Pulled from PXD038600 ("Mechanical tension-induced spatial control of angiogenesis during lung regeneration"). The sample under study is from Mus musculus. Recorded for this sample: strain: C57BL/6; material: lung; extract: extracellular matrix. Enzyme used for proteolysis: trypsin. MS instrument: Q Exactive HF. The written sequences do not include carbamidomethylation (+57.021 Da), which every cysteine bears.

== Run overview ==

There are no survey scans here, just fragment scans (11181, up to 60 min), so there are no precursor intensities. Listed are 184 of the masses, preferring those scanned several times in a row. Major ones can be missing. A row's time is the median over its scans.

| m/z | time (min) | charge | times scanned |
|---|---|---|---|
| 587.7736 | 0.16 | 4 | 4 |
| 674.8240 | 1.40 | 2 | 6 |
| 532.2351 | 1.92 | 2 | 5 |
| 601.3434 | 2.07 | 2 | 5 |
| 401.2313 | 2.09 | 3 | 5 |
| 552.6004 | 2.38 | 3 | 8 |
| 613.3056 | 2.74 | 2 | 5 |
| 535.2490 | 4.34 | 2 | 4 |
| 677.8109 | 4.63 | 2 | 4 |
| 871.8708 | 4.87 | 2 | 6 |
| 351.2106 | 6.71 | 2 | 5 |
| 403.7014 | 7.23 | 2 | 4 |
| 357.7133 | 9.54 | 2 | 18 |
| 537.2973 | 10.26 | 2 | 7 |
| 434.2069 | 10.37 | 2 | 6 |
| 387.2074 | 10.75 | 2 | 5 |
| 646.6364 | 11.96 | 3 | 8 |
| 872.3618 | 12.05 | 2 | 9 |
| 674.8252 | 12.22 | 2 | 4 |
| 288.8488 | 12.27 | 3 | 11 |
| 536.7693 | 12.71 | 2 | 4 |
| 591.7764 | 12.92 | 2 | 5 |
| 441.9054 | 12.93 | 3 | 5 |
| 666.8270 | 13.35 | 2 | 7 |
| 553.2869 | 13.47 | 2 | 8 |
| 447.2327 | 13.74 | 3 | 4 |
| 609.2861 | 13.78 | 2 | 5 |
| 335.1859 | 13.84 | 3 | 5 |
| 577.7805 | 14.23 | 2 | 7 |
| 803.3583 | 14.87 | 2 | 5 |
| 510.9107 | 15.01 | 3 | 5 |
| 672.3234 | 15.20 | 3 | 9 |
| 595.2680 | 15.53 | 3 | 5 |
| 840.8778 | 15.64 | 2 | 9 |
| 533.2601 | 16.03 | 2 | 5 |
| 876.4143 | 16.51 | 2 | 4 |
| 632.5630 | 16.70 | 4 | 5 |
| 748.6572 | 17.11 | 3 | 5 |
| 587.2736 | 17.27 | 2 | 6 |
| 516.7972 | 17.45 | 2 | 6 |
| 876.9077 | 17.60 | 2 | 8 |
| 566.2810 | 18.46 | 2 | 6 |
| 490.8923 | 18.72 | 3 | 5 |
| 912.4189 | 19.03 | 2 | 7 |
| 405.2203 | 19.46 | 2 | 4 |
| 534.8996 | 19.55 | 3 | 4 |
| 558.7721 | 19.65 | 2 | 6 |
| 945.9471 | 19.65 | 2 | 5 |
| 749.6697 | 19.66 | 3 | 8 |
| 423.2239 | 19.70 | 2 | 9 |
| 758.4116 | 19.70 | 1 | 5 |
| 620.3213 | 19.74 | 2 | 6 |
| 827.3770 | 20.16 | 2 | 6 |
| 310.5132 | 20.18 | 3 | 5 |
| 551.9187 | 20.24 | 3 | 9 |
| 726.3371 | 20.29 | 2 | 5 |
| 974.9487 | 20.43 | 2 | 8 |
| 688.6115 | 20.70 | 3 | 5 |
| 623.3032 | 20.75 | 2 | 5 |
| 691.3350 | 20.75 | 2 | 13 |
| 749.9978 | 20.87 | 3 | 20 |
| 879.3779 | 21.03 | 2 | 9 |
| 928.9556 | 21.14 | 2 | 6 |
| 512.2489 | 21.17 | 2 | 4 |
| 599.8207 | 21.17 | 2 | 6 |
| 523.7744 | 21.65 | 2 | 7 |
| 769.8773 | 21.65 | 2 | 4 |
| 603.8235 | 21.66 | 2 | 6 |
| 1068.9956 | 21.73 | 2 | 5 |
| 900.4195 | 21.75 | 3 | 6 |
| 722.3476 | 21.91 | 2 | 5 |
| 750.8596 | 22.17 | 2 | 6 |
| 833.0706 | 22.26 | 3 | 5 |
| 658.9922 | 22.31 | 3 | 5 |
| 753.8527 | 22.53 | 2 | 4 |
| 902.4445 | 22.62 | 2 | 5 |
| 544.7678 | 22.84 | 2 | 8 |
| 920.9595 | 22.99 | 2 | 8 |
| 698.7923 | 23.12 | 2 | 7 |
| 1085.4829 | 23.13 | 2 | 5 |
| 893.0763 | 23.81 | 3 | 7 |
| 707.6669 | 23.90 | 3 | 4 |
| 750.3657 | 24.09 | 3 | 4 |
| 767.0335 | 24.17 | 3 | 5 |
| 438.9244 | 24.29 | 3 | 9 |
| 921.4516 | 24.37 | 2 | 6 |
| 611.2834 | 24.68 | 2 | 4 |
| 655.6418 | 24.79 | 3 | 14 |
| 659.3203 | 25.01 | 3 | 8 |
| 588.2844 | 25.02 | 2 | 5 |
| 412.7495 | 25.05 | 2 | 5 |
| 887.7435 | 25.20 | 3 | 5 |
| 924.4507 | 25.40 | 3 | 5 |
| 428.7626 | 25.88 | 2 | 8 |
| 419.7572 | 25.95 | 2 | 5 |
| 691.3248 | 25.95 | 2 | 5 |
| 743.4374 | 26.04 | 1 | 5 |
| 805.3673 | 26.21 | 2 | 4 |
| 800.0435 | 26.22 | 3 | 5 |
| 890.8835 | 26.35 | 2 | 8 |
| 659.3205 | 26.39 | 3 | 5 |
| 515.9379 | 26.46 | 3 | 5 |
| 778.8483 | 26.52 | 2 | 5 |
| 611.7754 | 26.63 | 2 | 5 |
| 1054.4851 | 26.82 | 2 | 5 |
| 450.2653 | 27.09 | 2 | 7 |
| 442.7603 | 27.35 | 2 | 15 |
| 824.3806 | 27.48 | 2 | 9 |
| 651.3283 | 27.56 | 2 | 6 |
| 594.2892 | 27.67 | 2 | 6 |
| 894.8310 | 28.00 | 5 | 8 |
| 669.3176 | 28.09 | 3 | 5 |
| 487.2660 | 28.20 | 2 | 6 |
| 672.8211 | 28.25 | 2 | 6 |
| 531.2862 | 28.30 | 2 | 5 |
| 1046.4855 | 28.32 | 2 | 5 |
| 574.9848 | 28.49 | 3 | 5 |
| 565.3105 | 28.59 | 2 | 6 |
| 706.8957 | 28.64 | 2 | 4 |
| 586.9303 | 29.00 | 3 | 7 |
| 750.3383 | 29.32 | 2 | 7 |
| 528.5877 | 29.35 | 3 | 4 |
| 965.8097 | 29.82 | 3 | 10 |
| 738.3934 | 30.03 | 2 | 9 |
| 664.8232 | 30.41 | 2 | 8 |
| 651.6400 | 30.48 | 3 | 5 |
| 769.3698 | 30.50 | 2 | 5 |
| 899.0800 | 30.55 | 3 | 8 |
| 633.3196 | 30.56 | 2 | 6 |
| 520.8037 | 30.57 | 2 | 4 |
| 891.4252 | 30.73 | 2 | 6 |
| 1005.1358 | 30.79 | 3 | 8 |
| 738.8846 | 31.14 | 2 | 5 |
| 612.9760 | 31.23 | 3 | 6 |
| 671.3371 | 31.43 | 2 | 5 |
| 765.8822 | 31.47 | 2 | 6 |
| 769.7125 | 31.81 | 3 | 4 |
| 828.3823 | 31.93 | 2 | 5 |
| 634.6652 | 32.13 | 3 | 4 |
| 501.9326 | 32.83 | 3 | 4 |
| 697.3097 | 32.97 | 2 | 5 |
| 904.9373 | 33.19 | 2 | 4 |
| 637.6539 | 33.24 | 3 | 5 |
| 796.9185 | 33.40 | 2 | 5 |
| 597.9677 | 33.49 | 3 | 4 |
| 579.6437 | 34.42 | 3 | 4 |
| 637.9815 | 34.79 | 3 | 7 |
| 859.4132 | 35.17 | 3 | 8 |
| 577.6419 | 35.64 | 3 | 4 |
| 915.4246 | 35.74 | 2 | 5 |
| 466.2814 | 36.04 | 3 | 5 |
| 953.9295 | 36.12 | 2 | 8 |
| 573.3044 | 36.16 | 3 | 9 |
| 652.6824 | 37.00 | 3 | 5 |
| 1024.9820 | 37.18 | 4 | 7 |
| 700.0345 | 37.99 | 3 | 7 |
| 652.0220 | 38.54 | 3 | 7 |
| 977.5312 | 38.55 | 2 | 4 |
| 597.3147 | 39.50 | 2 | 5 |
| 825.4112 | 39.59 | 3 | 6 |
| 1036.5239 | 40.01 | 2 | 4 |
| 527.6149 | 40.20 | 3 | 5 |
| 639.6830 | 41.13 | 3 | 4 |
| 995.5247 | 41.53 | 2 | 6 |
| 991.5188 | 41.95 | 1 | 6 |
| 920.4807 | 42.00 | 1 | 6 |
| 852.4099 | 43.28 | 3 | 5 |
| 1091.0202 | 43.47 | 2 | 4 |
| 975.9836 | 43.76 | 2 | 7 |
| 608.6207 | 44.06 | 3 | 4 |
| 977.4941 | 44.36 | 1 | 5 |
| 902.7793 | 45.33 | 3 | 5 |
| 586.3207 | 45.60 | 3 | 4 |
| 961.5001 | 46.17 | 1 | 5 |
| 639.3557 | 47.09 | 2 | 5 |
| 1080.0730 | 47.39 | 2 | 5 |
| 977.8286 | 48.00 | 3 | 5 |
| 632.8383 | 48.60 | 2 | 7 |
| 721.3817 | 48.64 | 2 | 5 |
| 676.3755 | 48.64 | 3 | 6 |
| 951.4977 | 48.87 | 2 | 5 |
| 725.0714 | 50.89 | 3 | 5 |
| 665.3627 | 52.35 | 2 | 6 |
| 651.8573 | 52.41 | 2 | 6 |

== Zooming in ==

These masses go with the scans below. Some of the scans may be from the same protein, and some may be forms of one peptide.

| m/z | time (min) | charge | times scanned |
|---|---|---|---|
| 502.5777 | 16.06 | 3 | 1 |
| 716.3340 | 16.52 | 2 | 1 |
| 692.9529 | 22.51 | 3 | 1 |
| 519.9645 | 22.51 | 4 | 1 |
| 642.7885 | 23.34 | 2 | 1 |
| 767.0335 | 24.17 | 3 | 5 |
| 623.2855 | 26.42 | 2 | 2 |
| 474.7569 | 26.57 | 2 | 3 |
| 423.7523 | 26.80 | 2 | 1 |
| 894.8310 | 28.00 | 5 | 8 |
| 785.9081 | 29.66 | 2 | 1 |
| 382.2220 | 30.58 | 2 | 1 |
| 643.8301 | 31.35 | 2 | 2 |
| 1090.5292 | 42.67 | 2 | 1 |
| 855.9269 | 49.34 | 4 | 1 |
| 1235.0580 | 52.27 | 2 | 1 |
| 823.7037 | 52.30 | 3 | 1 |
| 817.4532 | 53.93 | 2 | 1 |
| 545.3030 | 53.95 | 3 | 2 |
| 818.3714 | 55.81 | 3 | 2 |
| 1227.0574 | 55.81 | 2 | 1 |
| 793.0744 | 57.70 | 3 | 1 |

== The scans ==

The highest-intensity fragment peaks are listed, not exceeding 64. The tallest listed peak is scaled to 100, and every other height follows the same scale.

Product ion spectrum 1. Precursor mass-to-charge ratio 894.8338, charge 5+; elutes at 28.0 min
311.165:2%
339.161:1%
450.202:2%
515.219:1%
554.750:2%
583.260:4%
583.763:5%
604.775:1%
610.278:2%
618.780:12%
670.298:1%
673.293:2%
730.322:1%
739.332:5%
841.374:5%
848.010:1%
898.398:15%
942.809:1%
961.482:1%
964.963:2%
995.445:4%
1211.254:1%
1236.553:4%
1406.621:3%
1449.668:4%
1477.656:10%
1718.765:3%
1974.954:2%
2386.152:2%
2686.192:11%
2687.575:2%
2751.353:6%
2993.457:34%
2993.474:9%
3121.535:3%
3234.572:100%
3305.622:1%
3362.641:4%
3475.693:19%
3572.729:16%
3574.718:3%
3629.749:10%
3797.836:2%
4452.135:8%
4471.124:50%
Proposed peptides: no confident match

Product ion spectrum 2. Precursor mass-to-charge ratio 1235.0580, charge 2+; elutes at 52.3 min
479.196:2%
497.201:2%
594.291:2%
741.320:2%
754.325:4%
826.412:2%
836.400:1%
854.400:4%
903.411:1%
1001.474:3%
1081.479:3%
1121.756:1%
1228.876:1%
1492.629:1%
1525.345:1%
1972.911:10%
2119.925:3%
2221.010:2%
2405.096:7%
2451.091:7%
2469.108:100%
Proposed peptides: {"FTTM[Oxidation]PFLFCNINNVCNFASR": 0.90}
Protein: Collagen alpha-3(IV) chain (Col4a3, Q9QZS0)
Fragment matches: 594.291 [y_5+], 754.325 [y_6+], 1081.479 [y_9+], 1972.911 [y_16+], 2119.925 [y_17+], 2221.010 [y_18+], 497.201 [b_4+], 741.320 [b_6+], 854.400 [b_7+], 1001.474 [b_8+], 479.196 [b_4-H2O+], 836.400 [b_7-H2O+], 826.412 [a_7+], 2469.108 [parent+]

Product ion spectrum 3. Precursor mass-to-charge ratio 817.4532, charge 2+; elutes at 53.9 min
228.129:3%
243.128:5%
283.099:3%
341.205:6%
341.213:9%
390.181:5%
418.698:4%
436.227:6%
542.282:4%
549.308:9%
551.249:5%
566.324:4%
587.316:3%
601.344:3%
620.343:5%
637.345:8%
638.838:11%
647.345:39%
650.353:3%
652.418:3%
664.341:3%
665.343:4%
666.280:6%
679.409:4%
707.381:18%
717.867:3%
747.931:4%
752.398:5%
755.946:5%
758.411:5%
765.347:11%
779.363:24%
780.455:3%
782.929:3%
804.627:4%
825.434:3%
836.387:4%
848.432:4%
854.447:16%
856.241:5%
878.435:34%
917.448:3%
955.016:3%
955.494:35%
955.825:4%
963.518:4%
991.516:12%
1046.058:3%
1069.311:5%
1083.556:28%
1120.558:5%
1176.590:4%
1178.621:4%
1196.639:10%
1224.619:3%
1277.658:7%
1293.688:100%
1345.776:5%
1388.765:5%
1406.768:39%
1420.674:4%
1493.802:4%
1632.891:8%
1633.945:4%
Proposed peptides: {"INLPIQTFSALNFR": 0.99}
Protein: Desmin (Des, P31001)
Fragment matches: 436.227 [y_3+], 549.308 [y_4+], 620.343 [y_5+], 707.381 [y_6+], 854.447 [y_7+], 955.494 [y_8+], 1083.556 [y_9+], 542.282 [y_9++], 1196.639 [y_10+], 1293.688 [y_11+], 647.345 [y_11++], 1406.768 [y_12+], 228.129 [b_2+], 341.213 [b_3+], 679.409 [b_6+], 780.455 [b_7+], 1178.621 [y_10-H2O+], 638.838 [y_11-NH3++], 1388.765 [y_12-H2O+], 752.398 [y_13-NH3++], 587.316 [int(PIQTF)]

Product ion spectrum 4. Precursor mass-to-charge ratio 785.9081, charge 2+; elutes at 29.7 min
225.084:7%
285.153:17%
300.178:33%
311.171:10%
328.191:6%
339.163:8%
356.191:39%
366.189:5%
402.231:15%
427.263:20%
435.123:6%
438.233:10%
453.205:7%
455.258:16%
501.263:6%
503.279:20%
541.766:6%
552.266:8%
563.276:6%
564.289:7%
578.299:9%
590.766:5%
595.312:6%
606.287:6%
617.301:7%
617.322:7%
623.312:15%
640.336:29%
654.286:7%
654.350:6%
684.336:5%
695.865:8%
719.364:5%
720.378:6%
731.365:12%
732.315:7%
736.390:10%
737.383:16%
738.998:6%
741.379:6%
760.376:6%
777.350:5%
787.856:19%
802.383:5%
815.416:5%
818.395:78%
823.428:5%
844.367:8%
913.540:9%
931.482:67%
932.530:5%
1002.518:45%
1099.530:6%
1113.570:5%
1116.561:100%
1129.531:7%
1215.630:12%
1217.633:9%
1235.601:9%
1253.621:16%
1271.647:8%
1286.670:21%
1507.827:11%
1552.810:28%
Proposed peptides: {"GNLAVNALSNNTTPGK": 0.98}
Protein: Aquaporin-5 (Aqp5, Q9WTY4)
Fragment matches: 402.231 [y_4+], 503.279 [y_5+], 617.322 [y_6+], 731.365 [y_7+], 818.395 [y_8+], 931.482 [y_9+], 1002.518 [y_10+], 1116.561 [y_11+], 1215.630 [y_12+], 1286.670 [y_13+], 285.153 [b_3+], 356.191 [b_4+], 455.258 [b_5+], 640.336 [b_7+], 1099.530 [y_11-NH3+], 339.163 [b_4-NH3+], 438.233 [b_5-NH3+], 552.266 [b_6-NH3+], 623.312 [b_7-NH3+], 736.390 [b_8-NH3+], 823.428 [b_9-NH3+], 1253.621 [b_13-NH3+], 427.263 [a_5+]

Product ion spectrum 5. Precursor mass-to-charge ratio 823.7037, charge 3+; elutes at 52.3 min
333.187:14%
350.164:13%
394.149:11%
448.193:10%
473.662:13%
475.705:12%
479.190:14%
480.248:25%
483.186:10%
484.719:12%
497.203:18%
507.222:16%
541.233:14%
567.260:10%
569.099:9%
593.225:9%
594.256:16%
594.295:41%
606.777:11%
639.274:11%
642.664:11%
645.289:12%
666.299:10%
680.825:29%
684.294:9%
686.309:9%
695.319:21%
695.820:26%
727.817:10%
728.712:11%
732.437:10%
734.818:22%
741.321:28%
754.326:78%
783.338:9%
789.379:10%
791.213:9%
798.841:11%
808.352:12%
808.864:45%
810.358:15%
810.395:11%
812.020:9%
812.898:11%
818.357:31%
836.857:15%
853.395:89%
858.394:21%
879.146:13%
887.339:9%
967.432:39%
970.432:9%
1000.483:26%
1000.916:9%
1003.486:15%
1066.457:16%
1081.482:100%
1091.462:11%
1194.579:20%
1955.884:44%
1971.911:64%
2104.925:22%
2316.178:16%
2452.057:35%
Same neutral mass as scan 2, in a different charge state and at about the same time. The peaks in common include that scan's b_4+, b_6+, y_5+, y_6+ and y_9+.
Proposed peptides: {"FTTM[Oxidation]PFLFCNINNVCNFASR": 0.99}
Protein: Collagen alpha-3(IV) chain (Col4a3, Q9QZS0)
Fragment matches: 333.187 [y_3+], 480.248 [y_4+], 594.295 [y_5+], 754.326 [y_6+], 853.395 [y_7+], 967.432 [y_8+], 1081.482 [y_9+], 734.818 [y_12++], 808.352 [y_13++], 350.164 [b_3+], 497.203 [b_4+], 594.256 [b_5+], 741.321 [b_6+], 475.705 [y_8-NH3++], 1955.884 [y_16-NH3+], 479.190 [b_4-H2O+]

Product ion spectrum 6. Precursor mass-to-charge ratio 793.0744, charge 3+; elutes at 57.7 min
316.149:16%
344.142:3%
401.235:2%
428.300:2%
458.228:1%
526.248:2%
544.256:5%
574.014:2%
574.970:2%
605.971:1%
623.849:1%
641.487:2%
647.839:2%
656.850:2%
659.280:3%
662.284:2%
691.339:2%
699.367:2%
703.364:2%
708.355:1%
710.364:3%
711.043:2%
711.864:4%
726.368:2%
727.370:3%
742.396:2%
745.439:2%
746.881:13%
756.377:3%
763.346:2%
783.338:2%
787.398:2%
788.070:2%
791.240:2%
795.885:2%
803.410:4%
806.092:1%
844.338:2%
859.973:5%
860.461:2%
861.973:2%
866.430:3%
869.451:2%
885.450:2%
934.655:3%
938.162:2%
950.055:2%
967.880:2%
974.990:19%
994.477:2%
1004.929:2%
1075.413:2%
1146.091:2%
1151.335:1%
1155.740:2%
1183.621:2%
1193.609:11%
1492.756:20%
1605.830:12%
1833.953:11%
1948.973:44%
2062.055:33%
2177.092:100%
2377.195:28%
Proposed peptides: {"SLDLDSIIAEVKAQYEDIAQR": 0.90}
Protein: Keratin, type II cytoskeletal 6A (Krt6a, P50446) (or a close relative), a common contaminant
Fragment matches: 1833.953 [y_16+], 1948.973 [y_17+], 974.990 [y_17++], 2062.055 [y_18+], 2177.092 [y_19+], 316.149 [b_3+], 544.256 [b_5+], 742.396 [b_14++], 526.248 [b_5-H2O+], 726.368 [b_7-H2O+], 787.398 [parent-NH3+++], 2377.195 [parent+], 344.142 [int(DLD)]

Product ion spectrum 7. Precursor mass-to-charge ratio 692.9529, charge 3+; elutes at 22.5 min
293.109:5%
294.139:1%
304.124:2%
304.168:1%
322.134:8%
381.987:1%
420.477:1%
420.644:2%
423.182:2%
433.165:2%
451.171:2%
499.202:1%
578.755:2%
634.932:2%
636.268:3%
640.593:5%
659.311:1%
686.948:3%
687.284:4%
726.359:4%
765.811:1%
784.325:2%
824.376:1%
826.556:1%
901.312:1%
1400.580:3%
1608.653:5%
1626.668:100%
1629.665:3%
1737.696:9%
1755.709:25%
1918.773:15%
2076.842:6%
Proposed peptides: {"GTYEPEEDWEDHREER": 0.90}
Protein: Aquaporin-5 (Aqp5, Q9WTY4)
Fragment matches: 726.359 [y_5+], 578.755 [y_8++], 636.268 [y_9++], 1400.580 [y_10+], 1626.668 [y_12+], 1755.709 [y_13+], 1918.773 [y_14+], 322.134 [b_3+], 1608.653 [y_12-H2O+], 1737.696 [y_13-H2O+], 304.124 [b_3-H2O+], 433.165 [b_4-H2O+], 294.139 [a_3+], 686.948 [parent-H2O+++], 2076.842 [parent+], 293.109 [int(YE)], 687.284 [parent-H2O+++ M+1]

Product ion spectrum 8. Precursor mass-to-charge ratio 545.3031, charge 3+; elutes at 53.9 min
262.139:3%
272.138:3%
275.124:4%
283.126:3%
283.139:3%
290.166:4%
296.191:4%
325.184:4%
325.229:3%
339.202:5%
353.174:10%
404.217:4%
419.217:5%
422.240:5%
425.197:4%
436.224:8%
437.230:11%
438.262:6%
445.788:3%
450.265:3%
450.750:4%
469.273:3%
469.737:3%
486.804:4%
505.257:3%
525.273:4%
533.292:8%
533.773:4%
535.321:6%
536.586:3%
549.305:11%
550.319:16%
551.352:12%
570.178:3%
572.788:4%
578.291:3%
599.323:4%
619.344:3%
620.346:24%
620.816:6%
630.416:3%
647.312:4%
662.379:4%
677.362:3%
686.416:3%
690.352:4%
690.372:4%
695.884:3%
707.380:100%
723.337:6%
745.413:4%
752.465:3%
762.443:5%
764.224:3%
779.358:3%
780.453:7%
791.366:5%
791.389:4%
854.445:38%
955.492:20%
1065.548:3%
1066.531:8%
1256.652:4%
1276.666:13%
The same neutral mass as scan 3, in a different charge state and at about the same time. Shared peaks include scan 3's b_7+, y_3+, y_4+, y_5+, y_6+, y_7+ and y_8+.
Proposed peptides: {"INLPIQTFSALNFR": 0.98}
Protein: Desmin (Des, P31001)
Fragment matches: 436.224 [y_3+], 549.305 [y_4+], 620.346 [y_5+], 707.380 [y_6+], 854.445 [y_7+], 955.492 [y_8+], 438.262 [b_4+], 551.352 [b_5+], 780.453 [b_7+], 690.352 [y_6-NH3+], 419.217 [y_7-NH3++], 469.737 [y_8-NH3++], 1065.548 [y_9-H2O+], 1066.531 [y_9-NH3+], 533.773 [y_9-NH3++], 1276.666 [y_11-NH3+], 662.379 [b_6-NH3+], 762.443 [b_7-H2O+], 752.465 [a_7+], 325.184 [int(NLP)], 339.202 [int(PIQ)]

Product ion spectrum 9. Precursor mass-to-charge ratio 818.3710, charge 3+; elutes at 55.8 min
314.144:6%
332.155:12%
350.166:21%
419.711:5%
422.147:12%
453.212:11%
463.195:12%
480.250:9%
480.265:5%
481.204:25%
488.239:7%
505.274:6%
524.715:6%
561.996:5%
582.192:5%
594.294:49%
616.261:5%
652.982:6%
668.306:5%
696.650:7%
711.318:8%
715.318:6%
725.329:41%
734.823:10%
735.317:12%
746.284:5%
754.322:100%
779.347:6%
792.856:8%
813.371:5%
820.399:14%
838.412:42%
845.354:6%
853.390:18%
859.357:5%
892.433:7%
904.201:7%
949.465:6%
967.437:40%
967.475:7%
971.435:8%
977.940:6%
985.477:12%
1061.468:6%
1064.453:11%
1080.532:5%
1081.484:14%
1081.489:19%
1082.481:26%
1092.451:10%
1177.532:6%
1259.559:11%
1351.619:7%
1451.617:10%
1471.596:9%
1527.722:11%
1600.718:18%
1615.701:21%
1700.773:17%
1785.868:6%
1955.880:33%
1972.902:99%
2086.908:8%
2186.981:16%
Compared with scan 5, this peptide measures about 16.00 Da lighter. Recurring here: that scan's b_3+, y_4+, y_5+, y_6+, y_7+, y_8+, y_9+ and y_12++. Shifted by that mass: scan 5's b_4+ to 481.204, b_6+ to 725.329.
Proposed peptides: {"FTTMPFLFCNINNVCNFASR": 0.99}
Protein: Collagen alpha-3(IV) chain (Col4a3, Q9QZS0)
Fragment matches: 480.250 [y_4+], 594.294 [y_5+], 754.322 [y_6+], 853.390 [y_7+], 967.437 [y_8+], 1081.484 [y_9+], 734.823 [y_12++], 1615.701 [y_13+], 1972.902 [y_16+], 350.166 [b_3+], 481.204 [b_4+], 725.329 [b_6+], 838.412 [b_7+], 985.477 [b_8+], 1259.559 [b_10+], 1600.718 [b_13+], 1064.453 [y_9-NH3+], 1177.532 [y_10-NH3+], 1451.617 [y_12-NH3+], 977.940 [y_16-H2O++], 2086.908 [y_17-NH3+], 2186.981 [y_18-H2O+], 332.155 [b_3-H2O+], 463.195 [b_4-H2O+], 820.399 [b_7-H2O+], 967.475 [b_8-H2O+], 1955.880 [b_16-H2O+], 453.212 [a_4+], 422.147 [int(FCN)], 505.274 [int(PFLF)], 779.347 [int(PFLFCN)]

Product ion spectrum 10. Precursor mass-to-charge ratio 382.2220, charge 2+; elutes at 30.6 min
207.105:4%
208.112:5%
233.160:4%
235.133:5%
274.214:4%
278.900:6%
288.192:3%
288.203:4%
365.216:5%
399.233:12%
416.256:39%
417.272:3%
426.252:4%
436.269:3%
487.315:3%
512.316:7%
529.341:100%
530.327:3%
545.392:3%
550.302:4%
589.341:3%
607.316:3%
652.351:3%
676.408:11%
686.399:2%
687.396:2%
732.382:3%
Proposed peptides: {"SFIVAAR": 0.85, "none of these": 0.15}
Protein: Adhesion G-protein coupled receptor V1 (Adgrv1, Q8VHN7)
Fragment matches: 416.256 [y_4+], 529.341 [y_5+], 676.408 [y_6+], 589.341 [b_6+], 399.233 [y_4-NH3+], 512.316 [y_5-NH3+]

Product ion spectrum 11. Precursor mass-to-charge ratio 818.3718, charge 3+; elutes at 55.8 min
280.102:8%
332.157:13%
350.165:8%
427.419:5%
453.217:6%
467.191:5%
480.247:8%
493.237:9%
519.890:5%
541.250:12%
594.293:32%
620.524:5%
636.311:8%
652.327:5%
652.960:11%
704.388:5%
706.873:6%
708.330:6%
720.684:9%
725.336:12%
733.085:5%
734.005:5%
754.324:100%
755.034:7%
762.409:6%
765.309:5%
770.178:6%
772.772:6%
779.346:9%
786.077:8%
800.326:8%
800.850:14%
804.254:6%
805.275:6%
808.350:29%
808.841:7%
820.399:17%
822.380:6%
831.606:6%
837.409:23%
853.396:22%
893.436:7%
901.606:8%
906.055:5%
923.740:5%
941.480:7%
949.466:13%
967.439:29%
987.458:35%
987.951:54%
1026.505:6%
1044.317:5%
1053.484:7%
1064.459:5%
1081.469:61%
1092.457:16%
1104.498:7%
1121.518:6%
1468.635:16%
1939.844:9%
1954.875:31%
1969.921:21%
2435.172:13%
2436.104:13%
The same precursor as scan 9 and at about the same time. The peaks in common include that scan's b_3+, b_6+, y_4+, y_5+, y_6+, y_7+, y_8+ and y_9+.
Proposed peptides: {"FTTMPFLFCNINNVCNFASR": 0.99}
Protein: Collagen alpha-3(IV) chain (Col4a3, Q9QZS0)
Fragment matches: 480.247 [y_4+], 594.293 [y_5+], 754.324 [y_6+], 853.396 [y_7+], 967.439 [y_8+], 1081.469 [y_9+], 541.250 [y_9++], 1468.635 [y_12+], 808.350 [y_13++], 350.165 [b_3+], 725.336 [b_6+], 1064.459 [y_9-NH3+], 1954.875 [y_16-H2O+], 332.157 [b_3-H2O+], 820.399 [b_7-H2O+], 779.346 [int(PFLFCN)]

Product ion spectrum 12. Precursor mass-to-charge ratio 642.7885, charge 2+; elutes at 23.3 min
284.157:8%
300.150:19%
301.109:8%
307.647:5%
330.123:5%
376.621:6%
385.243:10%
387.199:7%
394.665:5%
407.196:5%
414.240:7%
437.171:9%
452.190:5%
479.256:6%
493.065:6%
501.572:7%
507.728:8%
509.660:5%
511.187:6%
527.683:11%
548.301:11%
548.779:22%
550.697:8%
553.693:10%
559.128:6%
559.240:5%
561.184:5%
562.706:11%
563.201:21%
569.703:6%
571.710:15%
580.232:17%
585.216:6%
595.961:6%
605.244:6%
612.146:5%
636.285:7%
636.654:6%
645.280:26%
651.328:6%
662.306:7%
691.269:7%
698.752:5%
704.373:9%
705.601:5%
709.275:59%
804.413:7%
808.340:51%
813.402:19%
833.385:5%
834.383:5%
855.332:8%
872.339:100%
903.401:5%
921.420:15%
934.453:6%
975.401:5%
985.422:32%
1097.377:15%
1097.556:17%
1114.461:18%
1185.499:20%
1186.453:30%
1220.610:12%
Proposed peptides: {"VAELYEEEM[Oxidation]R": 0.99}
Protein: Desmin (Des, P31001)
Fragment matches: 580.232 [y_4+], 709.275 [y_5+], 872.339 [y_6+], 985.422 [y_7+], 1114.461 [y_8+], 1185.499 [y_9+], 300.150 [b_3+], 834.383 [b_7+], 563.201 [y_4-NH3+], 645.280 [y_5-CH4SO+], 691.269 [y_5-H2O+], 808.340 [y_6-CH4SO+], 921.420 [y_7-CH4SO+]

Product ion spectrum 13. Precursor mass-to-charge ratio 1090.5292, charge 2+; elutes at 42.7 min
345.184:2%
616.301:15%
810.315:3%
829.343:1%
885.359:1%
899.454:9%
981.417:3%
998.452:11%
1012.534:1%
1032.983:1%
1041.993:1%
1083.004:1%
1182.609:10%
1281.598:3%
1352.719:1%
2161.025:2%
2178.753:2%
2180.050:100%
Proposed peptides: {"GNAGENGDIGLP[Oxidation]GLP[Oxidation]GLP[Oxidation]GTP[Oxidation]GR": 0.40, "none of these": 0.60}
Protein: Collagen alpha-3(IV) chain (Col4a3, Q9QZS0), if the peptide is right
Fragment matches: 345.184 [y_3+], 616.301 [y_6+], 899.454 [y_9+], 1012.534 [y_10+], 1182.609 [y_12+], 1352.719 [y_14+], 885.359 [b_10+], 998.452 [b_11+], 1281.598 [b_14+], 981.417 [b_11-NH3+], 2180.050 [parent+]

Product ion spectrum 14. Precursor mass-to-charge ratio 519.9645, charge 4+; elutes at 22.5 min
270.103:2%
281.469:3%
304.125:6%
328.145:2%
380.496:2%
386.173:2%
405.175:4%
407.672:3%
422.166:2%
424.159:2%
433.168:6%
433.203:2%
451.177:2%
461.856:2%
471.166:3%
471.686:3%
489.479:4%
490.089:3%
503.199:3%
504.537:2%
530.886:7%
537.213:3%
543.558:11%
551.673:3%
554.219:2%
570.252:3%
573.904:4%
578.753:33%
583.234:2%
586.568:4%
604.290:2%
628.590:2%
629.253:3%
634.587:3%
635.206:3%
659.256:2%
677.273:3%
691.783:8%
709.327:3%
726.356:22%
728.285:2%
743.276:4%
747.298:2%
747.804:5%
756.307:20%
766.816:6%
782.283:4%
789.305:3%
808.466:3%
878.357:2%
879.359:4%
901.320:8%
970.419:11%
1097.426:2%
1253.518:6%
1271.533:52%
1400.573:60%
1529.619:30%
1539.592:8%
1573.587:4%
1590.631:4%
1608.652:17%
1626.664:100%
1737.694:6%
Same neutral mass as scan 7, at another charge and at about the same time. Shared peaks include that scan's y_5+, y_8++, y_10+ and y_12+.
Proposed peptides: {"GTYEPEEDWEDHREER": 0.99}
Protein: Aquaporin-5 (Aqp5, Q9WTY4)
Fragment matches: 433.203 [y_3+], 726.356 [y_5+], 970.419 [y_7+], 578.753 [y_8++], 386.173 [y_8+++], 1271.533 [y_9+], 1400.573 [y_10+], 1529.619 [y_11+], 1626.664 [y_12+], 878.357 [y_13++], 451.177 [b_4+], 677.273 [b_6+], 709.327 [y_5-NH3+], 570.252 [y_8-NH3++], 1253.518 [y_9-H2O+], 691.783 [y_10-H2O++], 756.307 [y_11-H2O++], 1608.652 [y_12-H2O+], 1737.694 [y_13-H2O+], 304.125 [b_3-H2O+], 433.168 [b_4-H2O+], 659.256 [b_6-H2O+], 471.166 [int(PEED)]

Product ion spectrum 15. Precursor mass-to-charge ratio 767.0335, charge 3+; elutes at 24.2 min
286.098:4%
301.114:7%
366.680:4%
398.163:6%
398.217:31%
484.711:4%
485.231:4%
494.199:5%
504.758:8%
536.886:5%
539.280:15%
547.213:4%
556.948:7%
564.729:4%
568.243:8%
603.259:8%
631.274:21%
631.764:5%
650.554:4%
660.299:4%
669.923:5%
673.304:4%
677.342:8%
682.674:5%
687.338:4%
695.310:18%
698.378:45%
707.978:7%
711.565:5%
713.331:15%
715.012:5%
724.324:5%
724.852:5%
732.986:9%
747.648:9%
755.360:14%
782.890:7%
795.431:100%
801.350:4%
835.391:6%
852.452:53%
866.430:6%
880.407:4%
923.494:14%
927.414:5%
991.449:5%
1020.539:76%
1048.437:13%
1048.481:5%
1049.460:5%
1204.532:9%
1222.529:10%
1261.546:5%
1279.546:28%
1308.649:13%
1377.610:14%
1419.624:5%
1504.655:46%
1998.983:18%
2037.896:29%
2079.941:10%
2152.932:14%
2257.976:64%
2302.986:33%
Proposed peptides: unidentified

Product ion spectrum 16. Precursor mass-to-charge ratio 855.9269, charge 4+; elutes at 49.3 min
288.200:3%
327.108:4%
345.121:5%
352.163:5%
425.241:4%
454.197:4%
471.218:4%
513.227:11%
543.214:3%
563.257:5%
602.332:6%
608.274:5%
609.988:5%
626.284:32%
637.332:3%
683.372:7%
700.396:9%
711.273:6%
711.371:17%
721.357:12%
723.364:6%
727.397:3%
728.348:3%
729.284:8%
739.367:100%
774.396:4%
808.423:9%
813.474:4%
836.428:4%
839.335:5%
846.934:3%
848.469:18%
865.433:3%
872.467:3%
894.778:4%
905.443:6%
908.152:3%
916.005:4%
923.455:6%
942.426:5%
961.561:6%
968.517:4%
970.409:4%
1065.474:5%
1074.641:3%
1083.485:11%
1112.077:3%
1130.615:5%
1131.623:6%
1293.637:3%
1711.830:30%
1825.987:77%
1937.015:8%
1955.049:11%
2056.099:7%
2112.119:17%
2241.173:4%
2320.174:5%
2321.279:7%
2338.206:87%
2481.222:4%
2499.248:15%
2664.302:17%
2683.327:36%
Proposed peptides: {"HSQTTAIPSCPEGTQPLYSGFSLLFVQGNKR": 0.90}
Protein: Collagen alpha-3(IV) chain (Col4a3, Q9QZS0)
Fragment matches: 602.332 [y_5+], 848.469 [y_7+], 961.561 [y_8+], 1074.641 [y_9+], 808.423 [y_14++], 1825.987 [y_16+], 2112.119 [y_19+], 2241.173 [y_20+], 2338.206 [y_21+], 894.778 [y_24+++], 454.197 [b_4+], 626.284 [b_6+], 739.367 [b_7+], 836.428 [b_8+], 923.455 [b_9+], 1083.485 [b_10+], 1937.015 [y_17-NH3+], 968.517 [y_17-H2O++], 1112.077 [y_20-H2O++], 2320.174 [y_21-H2O+], 2481.222 [y_22-NH3+], 2664.302 [y_24-H2O+], 608.274 [b_6-H2O+], 721.357 [b_7-H2O+], 905.443 [b_9-H2O+], 1065.474 [b_10-H2O+], 711.371 [a_7+], 327.108 [int(PSC-H2O)], 345.121 [int(PSC)], 513.227 [int(PEGTQ)]

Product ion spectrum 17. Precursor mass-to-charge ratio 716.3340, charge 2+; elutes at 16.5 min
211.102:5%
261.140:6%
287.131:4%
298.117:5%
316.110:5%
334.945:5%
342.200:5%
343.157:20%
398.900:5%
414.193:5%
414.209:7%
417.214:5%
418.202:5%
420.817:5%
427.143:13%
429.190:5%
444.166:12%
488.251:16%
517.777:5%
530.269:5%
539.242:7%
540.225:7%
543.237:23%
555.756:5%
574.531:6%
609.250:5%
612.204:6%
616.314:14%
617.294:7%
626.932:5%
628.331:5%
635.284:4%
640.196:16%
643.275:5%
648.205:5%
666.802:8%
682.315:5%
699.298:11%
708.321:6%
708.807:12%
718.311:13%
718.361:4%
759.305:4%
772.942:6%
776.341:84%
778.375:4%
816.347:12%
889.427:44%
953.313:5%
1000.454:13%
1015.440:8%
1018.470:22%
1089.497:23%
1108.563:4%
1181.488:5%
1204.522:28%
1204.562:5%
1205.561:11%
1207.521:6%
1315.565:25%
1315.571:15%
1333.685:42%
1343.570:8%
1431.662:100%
Proposed peptides: {"VQDAELCQAQNR": 0.99}
Protein: Serine/threonine-protein kinase MRCK gamma (Cdc42bpg, Q80UW5)
Fragment matches: 417.214 [y_3+], 488.251 [y_4+], 616.314 [y_5+], 776.341 [y_6+], 889.427 [y_7+], 1018.470 [y_8+], 1089.497 [y_9+], 1204.522 [y_10+], 666.802 [y_11++], 343.157 [b_3+], 414.193 [b_4+], 543.237 [b_5+], 816.347 [b_7+], 1015.440 [b_9+], 759.305 [y_6-NH3+], 1000.454 [y_8-H2O+], 1315.571 [y_11-NH3+], 211.102 [b_2-NH3+], 316.110 [int(DAE)], 429.190 [int(DAEL)], 444.166 [int(QDAE)]

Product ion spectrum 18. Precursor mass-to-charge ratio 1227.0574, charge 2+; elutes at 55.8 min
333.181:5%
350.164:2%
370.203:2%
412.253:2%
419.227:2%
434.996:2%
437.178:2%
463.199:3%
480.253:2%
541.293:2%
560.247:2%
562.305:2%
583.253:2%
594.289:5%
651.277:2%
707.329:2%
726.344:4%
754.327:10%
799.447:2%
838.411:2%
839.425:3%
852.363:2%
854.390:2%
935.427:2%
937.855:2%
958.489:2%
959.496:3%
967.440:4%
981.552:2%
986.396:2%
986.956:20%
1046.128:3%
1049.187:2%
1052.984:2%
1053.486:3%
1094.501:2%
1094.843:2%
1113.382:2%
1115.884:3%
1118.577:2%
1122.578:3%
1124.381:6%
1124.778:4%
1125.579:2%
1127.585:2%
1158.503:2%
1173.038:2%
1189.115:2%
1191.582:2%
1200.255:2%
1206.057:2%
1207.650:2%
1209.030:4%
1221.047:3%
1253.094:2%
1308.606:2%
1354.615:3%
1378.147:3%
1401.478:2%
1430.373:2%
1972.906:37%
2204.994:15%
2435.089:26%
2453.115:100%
The same neutral mass as scan 11, at another charge and at about the same time. The peaks in common include scan 11's y_4+, y_6+ and y_8+.
Proposed peptides: {"FTTMPFLFCNINNVCNFASR": 0.90}
Protein: Collagen alpha-3(IV) chain (Col4a3, Q9QZS0)
Fragment matches: 480.253 [y_4+], 754.327 [y_6+], 967.440 [y_8+], 1308.606 [y_11+], 1972.906 [y_16+], 986.956 [y_16++], 2204.994 [y_18+], 838.411 [b_7+], 463.199 [b_4-H2O+], 560.247 [b_5-H2O+], 1354.615 [b_11-H2O+], 2453.115 [parent+]

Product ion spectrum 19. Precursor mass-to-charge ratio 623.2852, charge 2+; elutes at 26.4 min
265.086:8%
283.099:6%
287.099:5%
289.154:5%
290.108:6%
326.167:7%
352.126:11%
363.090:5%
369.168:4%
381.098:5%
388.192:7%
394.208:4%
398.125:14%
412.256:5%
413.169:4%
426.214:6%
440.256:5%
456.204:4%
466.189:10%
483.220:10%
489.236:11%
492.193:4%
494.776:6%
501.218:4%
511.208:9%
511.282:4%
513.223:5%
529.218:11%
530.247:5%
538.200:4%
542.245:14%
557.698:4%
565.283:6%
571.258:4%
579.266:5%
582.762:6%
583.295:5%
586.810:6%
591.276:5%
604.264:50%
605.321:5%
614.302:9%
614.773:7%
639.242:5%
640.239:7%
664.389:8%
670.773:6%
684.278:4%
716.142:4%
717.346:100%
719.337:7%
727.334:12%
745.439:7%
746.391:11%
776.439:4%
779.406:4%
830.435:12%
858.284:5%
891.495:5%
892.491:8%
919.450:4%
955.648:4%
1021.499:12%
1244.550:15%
Proposed peptides: {"EGNDILDEANR": 0.99}
Protein: Laminin subunit alpha-2 (Lama2, Q60675)
Fragment matches: 289.154 [y_2+], 489.236 [y_4+], 604.264 [y_5+], 717.346 [y_6+], 830.435 [y_7+], 530.247 [y_9++], 529.218 [b_5+], 283.099 [b_3-H2O+], 398.125 [b_4-H2O+], 511.208 [b_5-H2O+], 614.773 [parent-NH3++]

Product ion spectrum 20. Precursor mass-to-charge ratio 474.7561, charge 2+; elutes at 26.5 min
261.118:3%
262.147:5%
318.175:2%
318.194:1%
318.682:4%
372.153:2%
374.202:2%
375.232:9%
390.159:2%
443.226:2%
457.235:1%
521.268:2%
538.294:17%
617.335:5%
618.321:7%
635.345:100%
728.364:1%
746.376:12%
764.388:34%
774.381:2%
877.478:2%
Proposed peptides: {"ALEPYISR": 0.99}
Protein: Collagen alpha-3(IV) chain (Col4a3, Q9QZS0)
Fragment matches: 262.147 [y_2+], 375.232 [y_3+], 538.294 [y_4+], 635.345 [y_5+], 318.175 [y_5++], 764.388 [y_6+], 877.478 [y_7+], 521.268 [y_4-NH3+], 617.335 [y_5-H2O+], 618.321 [y_5-NH3+], 746.376 [y_6-H2O+], 261.118 [int(PY)], 374.202 [int(PYI)]

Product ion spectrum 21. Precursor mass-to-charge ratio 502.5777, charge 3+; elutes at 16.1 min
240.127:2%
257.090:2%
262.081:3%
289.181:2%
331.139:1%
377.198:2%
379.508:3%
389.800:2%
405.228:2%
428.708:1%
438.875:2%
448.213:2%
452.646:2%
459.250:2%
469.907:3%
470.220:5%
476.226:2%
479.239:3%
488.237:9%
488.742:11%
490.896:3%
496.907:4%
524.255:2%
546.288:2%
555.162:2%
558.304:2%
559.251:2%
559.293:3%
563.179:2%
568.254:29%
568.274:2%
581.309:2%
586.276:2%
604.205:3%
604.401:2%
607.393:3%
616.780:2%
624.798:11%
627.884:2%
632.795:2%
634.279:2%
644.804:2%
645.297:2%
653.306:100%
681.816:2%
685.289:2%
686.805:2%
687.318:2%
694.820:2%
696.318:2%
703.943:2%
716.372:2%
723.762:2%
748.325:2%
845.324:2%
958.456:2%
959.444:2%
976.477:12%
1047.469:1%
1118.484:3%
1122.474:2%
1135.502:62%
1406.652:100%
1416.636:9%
Proposed peptides: {"VTGLCTCRPGATGR": 0.90}
Protein: Laminin subunit alpha-2 (Lama2, Q60675)
Fragment matches: 488.237 [y_9++], 1135.502 [y_10+], 568.254 [y_10++], 624.798 [y_11++], 653.306 [y_12++], 1406.652 [y_13+], 428.708 [y_8-H2O++], 479.239 [y_9-H2O++], 1118.484 [y_10-NH3+], 559.251 [y_10-H2O++], 694.820 [y_13-H2O++], 496.907 [parent-NH3+++], 262.081 [int(CT)], 331.139 [int(GLC)]

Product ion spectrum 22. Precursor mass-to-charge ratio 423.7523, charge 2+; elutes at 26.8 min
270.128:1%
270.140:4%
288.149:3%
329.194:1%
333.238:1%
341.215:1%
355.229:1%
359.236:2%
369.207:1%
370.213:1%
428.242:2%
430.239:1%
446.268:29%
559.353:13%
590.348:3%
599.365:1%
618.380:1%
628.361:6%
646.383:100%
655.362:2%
Proposed peptides: {"SLSLSLAR": 0.99}
Protein: Adhesion G-protein coupled receptor V1 (Adgrv1, Q8VHN7)
Fragment matches: 359.236 [y_3+], 446.268 [y_4+], 559.353 [y_5+], 646.383 [y_6+], 270.140 [b_3-H2O+]

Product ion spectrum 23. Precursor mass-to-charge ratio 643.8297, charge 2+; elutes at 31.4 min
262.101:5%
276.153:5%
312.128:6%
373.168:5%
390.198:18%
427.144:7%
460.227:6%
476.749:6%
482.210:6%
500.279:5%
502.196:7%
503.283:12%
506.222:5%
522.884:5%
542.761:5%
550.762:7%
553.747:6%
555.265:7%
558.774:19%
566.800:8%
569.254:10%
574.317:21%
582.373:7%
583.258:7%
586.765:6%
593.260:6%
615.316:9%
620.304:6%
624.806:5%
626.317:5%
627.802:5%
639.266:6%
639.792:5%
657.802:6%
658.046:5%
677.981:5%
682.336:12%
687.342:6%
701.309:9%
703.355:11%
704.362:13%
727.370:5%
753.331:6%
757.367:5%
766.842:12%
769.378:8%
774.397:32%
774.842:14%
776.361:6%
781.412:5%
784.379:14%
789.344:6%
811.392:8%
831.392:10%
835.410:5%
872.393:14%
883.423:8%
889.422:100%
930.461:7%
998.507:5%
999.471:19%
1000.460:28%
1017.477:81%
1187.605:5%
Proposed peptides: {"GLVQDAEAINEK": 0.99}
Protein: Laminin subunit alpha-2 (Lama2, Q60675)
Fragment matches: 276.153 [y_2+], 390.198 [y_3+], 503.283 [y_4+], 574.317 [y_5+], 703.355 [y_6+], 774.397 [y_7+], 889.422 [y_8+], 1017.477 [y_9+], 558.774 [y_10++], 615.316 [y_11++], 784.379 [b_8+], 373.168 [y_3-NH3+], 757.367 [y_7-NH3+], 872.393 [y_8-NH3+], 999.471 [y_9-H2O+], 1000.460 [y_9-NH3+]

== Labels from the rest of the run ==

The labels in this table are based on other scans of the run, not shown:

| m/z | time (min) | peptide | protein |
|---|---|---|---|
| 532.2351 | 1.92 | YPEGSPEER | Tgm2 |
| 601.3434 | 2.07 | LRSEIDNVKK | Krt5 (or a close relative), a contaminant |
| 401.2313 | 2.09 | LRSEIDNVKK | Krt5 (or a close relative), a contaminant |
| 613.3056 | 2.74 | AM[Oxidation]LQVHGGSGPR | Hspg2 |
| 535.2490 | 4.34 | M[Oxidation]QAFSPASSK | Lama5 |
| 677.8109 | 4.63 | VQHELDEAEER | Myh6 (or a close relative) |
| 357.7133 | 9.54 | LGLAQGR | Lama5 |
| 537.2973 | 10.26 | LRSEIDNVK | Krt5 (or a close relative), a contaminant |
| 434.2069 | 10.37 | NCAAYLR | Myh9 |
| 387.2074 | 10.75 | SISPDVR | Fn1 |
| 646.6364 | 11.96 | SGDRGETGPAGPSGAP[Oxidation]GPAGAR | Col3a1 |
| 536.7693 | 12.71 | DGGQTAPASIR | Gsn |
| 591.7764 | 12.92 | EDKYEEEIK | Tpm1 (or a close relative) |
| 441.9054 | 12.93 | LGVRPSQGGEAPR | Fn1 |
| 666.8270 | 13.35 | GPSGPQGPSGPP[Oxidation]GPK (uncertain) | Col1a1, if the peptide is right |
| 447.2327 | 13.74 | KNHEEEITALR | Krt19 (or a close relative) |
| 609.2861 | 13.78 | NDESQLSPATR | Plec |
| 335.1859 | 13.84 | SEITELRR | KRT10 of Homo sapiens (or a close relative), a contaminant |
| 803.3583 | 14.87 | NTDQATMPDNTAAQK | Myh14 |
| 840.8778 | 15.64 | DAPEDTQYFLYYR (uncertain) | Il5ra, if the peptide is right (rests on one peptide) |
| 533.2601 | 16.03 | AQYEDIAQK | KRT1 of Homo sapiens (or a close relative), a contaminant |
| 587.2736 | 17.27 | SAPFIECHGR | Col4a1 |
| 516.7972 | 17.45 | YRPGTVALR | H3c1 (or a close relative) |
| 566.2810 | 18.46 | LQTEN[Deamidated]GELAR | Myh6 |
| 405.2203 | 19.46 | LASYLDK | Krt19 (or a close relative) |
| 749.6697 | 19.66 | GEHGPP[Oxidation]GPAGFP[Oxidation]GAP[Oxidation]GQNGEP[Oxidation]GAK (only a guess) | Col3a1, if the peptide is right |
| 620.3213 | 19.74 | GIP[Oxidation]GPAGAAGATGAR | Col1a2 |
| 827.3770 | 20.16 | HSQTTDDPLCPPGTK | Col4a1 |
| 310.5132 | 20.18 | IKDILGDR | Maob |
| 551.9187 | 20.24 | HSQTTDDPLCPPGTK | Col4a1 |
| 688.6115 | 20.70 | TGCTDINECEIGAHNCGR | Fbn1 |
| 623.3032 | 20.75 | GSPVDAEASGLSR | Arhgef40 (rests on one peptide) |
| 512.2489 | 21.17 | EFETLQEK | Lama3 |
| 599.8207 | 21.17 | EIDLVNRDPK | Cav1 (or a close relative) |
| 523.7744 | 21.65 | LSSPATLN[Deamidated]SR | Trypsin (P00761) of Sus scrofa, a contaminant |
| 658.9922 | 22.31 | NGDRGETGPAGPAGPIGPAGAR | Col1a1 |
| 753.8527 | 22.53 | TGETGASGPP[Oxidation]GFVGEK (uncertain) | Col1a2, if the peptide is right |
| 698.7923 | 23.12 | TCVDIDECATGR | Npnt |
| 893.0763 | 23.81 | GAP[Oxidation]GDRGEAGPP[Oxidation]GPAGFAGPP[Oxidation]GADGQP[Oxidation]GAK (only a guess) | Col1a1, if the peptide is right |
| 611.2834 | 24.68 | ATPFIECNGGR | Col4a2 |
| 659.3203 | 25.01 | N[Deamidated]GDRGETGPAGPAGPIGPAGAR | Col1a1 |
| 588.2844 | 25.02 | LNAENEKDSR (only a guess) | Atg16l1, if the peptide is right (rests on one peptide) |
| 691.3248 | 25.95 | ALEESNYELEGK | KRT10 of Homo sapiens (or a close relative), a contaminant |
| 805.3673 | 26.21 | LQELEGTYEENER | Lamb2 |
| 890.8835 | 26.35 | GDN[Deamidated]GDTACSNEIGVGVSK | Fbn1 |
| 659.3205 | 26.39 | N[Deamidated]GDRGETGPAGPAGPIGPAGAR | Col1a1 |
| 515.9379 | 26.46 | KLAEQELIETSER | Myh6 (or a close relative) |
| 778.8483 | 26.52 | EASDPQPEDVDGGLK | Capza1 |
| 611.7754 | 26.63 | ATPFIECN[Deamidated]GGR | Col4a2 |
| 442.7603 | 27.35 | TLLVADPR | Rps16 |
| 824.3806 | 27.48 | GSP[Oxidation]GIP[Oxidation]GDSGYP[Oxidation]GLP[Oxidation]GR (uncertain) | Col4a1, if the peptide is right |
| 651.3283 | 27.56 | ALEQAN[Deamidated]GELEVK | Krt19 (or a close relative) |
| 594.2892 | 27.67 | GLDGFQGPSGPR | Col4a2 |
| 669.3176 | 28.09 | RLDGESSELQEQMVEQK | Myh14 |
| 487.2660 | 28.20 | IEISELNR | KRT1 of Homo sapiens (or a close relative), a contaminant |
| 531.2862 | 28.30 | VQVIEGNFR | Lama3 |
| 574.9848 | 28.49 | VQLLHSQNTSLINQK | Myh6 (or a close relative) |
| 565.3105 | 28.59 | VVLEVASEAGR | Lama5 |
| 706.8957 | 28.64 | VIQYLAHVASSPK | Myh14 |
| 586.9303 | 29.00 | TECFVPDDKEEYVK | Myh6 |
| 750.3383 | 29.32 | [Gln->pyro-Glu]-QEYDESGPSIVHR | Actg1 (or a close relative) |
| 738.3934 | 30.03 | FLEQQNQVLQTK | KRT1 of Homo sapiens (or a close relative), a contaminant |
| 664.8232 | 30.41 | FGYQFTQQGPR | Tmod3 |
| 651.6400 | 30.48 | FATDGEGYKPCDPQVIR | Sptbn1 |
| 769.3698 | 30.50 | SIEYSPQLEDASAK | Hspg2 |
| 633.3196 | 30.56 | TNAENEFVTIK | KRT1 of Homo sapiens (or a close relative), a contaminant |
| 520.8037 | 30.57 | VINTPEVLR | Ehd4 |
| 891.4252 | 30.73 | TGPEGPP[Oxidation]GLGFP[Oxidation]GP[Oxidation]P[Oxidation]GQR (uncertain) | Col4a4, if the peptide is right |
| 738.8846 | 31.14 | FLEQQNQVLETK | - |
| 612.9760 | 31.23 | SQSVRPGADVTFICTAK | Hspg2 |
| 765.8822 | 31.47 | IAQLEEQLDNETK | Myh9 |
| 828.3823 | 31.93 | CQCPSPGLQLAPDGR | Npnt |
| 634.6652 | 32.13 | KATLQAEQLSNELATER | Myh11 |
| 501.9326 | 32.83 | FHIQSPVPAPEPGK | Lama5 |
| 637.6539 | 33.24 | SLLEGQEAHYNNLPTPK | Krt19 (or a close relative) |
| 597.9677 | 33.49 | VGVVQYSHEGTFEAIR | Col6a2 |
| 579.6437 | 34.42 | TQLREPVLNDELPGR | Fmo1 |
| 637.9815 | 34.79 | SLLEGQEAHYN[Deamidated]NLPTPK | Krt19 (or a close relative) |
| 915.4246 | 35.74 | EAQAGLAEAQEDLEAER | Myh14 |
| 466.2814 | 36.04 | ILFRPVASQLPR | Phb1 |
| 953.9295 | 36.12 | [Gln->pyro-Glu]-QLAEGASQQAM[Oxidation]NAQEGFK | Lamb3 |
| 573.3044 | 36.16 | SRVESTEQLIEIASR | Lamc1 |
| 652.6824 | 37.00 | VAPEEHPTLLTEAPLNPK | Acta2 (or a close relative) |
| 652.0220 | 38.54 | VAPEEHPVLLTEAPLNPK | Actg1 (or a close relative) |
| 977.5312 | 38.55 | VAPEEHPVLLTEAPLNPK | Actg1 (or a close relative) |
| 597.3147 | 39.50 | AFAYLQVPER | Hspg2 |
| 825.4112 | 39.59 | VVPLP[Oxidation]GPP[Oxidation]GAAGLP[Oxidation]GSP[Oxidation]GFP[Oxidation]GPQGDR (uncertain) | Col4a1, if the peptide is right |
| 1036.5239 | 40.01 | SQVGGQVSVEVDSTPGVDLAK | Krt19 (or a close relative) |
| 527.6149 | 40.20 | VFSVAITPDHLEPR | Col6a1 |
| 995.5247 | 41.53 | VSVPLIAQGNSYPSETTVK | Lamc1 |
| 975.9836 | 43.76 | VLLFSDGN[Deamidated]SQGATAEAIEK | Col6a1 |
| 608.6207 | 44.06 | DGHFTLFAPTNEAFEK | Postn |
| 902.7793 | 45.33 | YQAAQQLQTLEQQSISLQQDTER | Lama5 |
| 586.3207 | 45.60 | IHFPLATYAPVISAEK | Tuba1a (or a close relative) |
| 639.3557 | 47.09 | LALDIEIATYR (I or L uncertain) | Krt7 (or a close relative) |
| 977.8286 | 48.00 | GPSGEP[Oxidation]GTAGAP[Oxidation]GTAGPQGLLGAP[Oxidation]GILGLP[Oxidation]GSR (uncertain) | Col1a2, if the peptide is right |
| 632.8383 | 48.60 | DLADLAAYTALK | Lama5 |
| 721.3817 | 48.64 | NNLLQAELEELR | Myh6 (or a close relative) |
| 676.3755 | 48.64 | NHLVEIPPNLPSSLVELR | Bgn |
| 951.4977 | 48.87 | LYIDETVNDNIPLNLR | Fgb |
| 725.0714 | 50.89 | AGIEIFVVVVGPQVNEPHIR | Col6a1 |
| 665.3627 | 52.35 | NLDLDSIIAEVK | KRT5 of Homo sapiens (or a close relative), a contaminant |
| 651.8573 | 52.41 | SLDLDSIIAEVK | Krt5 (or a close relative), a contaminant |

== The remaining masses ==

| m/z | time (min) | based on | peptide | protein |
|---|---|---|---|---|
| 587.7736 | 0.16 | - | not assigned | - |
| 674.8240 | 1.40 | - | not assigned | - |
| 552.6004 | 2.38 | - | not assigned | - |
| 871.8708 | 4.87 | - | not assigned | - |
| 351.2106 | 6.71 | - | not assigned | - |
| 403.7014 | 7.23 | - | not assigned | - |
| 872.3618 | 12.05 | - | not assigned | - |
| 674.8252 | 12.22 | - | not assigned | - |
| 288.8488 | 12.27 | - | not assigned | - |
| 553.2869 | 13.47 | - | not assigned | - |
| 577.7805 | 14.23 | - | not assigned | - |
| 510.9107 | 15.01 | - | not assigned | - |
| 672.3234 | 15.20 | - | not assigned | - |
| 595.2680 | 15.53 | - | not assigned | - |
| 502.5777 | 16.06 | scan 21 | VTGLCTCRPGATGR | Lama2 |
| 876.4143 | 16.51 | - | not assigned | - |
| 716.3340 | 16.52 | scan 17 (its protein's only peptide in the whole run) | VQDAELCQAQNR | Cdc42bpg (rests on one peptide) |
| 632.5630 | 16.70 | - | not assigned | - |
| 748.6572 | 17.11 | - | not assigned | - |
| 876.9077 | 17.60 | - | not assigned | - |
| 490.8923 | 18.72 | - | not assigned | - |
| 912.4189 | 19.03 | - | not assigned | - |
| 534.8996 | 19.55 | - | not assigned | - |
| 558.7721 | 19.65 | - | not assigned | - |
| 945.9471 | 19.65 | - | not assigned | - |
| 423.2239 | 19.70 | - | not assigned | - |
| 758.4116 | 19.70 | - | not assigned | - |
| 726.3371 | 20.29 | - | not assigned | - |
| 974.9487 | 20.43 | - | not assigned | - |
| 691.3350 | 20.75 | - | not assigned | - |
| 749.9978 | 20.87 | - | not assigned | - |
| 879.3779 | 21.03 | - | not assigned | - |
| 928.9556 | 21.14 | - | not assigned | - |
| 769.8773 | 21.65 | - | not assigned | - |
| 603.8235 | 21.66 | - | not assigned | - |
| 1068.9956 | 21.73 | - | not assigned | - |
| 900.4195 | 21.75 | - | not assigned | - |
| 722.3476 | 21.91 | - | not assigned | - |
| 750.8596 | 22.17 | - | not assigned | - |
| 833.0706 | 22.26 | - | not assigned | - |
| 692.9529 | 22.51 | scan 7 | GTYEPEEDWEDHREER | Aqp5 |
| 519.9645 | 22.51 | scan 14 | GTYEPEEDWEDHREER | Aqp5 |
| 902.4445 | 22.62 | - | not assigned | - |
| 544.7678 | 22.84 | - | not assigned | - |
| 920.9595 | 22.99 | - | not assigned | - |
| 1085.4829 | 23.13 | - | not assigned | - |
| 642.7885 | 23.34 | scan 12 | VAELYEEEM[Oxidation]R | Des |
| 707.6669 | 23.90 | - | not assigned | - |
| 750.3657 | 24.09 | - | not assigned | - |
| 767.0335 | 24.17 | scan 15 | not assigned | - |
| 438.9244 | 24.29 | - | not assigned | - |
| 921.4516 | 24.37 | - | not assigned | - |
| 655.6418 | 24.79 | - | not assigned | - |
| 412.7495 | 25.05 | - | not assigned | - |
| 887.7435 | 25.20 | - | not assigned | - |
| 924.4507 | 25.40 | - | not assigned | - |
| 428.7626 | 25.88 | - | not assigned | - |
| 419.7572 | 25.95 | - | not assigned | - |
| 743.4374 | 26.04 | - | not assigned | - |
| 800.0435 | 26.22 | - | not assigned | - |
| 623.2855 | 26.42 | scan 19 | EGNDILDEANR | Lama2 |
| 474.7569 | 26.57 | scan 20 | ALEPYISR | Col4a3 |
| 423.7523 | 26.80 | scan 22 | SLSLSLAR | Adgrv1 |
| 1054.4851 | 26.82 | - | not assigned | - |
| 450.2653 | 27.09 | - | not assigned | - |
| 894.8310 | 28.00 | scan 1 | not assigned | - |
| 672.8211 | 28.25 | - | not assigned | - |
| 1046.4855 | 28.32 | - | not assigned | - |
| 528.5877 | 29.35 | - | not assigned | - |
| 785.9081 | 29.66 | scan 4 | GNLAVNALSNNTTPGK | Aqp5 |
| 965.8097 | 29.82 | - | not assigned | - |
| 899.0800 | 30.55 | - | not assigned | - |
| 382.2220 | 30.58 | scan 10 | SFIVAAR | Adgrv1 |
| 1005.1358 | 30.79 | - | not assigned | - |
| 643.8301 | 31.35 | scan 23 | GLVQDAEAINEK | Lama2 |
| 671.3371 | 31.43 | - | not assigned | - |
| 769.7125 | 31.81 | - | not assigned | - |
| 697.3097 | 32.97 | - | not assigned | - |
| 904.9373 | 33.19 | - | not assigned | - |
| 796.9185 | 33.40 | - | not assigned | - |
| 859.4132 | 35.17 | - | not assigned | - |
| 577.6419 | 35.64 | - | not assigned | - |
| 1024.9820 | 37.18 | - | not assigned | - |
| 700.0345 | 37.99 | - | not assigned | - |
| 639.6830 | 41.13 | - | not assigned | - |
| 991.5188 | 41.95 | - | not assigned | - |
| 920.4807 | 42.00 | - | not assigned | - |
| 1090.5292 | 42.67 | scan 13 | GNAGENGDIGLP[Oxidation]GLP[Oxidation]GLP[Oxidation]GTP[Oxidation]GR (only a guess) | Col4a3, if the peptide is right |
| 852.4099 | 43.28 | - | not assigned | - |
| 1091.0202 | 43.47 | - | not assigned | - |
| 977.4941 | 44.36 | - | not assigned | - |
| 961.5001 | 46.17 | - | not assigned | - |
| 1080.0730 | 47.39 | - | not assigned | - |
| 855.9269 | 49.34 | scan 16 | HSQTTAIPSCPEGTQPLYSGFSLLFVQGNKR | Col4a3 |
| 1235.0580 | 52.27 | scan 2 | FTTM[Oxidation]PFLFCNINNVCNFASR | Col4a3 |
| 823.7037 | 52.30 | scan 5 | FTTM[Oxidation]PFLFCNINNVCNFASR | Col4a3 |
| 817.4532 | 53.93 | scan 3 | INLPIQTFSALNFR | Des |
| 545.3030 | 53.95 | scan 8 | INLPIQTFSALNFR | Des |
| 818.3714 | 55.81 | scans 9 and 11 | FTTMPFLFCNINNVCNFASR | Col4a3 |
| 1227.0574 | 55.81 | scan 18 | FTTMPFLFCNINNVCNFASR | Col4a3 |
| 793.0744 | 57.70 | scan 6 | SLDLDSIIAEVKAQYEDIAQR | Krt6a (or a close relative), a contaminant |

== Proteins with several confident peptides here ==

- Scans 2, 5, 9, 11, 16, 18 and 20: 3 peptides of Collagen alpha-3(IV) chain (Col4a3, Q9QZS0). These scans cover residues 1450-1480, 1496-1515 and 1539-1546 of its 1669 residues. Scan 13 may belong here too.
- Scans 3, 8 and 12: 2 peptides of Desmin (Des, P31001). These scans cover residues 150-159 and 415-428 of its 469 residues.
- Scans 4, 7 and 14: 2 peptides of Aquaporin-5 (Aqp5, Q9WTY4). These scans cover residues 115-130 and 241-256 of its 265 residues.
- Scans 10 and 22: 2 peptides of Adhesion G-protein coupled receptor V1 (Adgrv1, Q8VHN7). These scans cover residues 537-544 and 1520-1526 of its 6298 residues.
- Scans 19, 21 and 23: 3 peptides of Laminin subunit alpha-2 (Lama2, Q60675). These scans cover residues 1538-1551, 1680-1691 and 1830-1840 of its 3118 residues.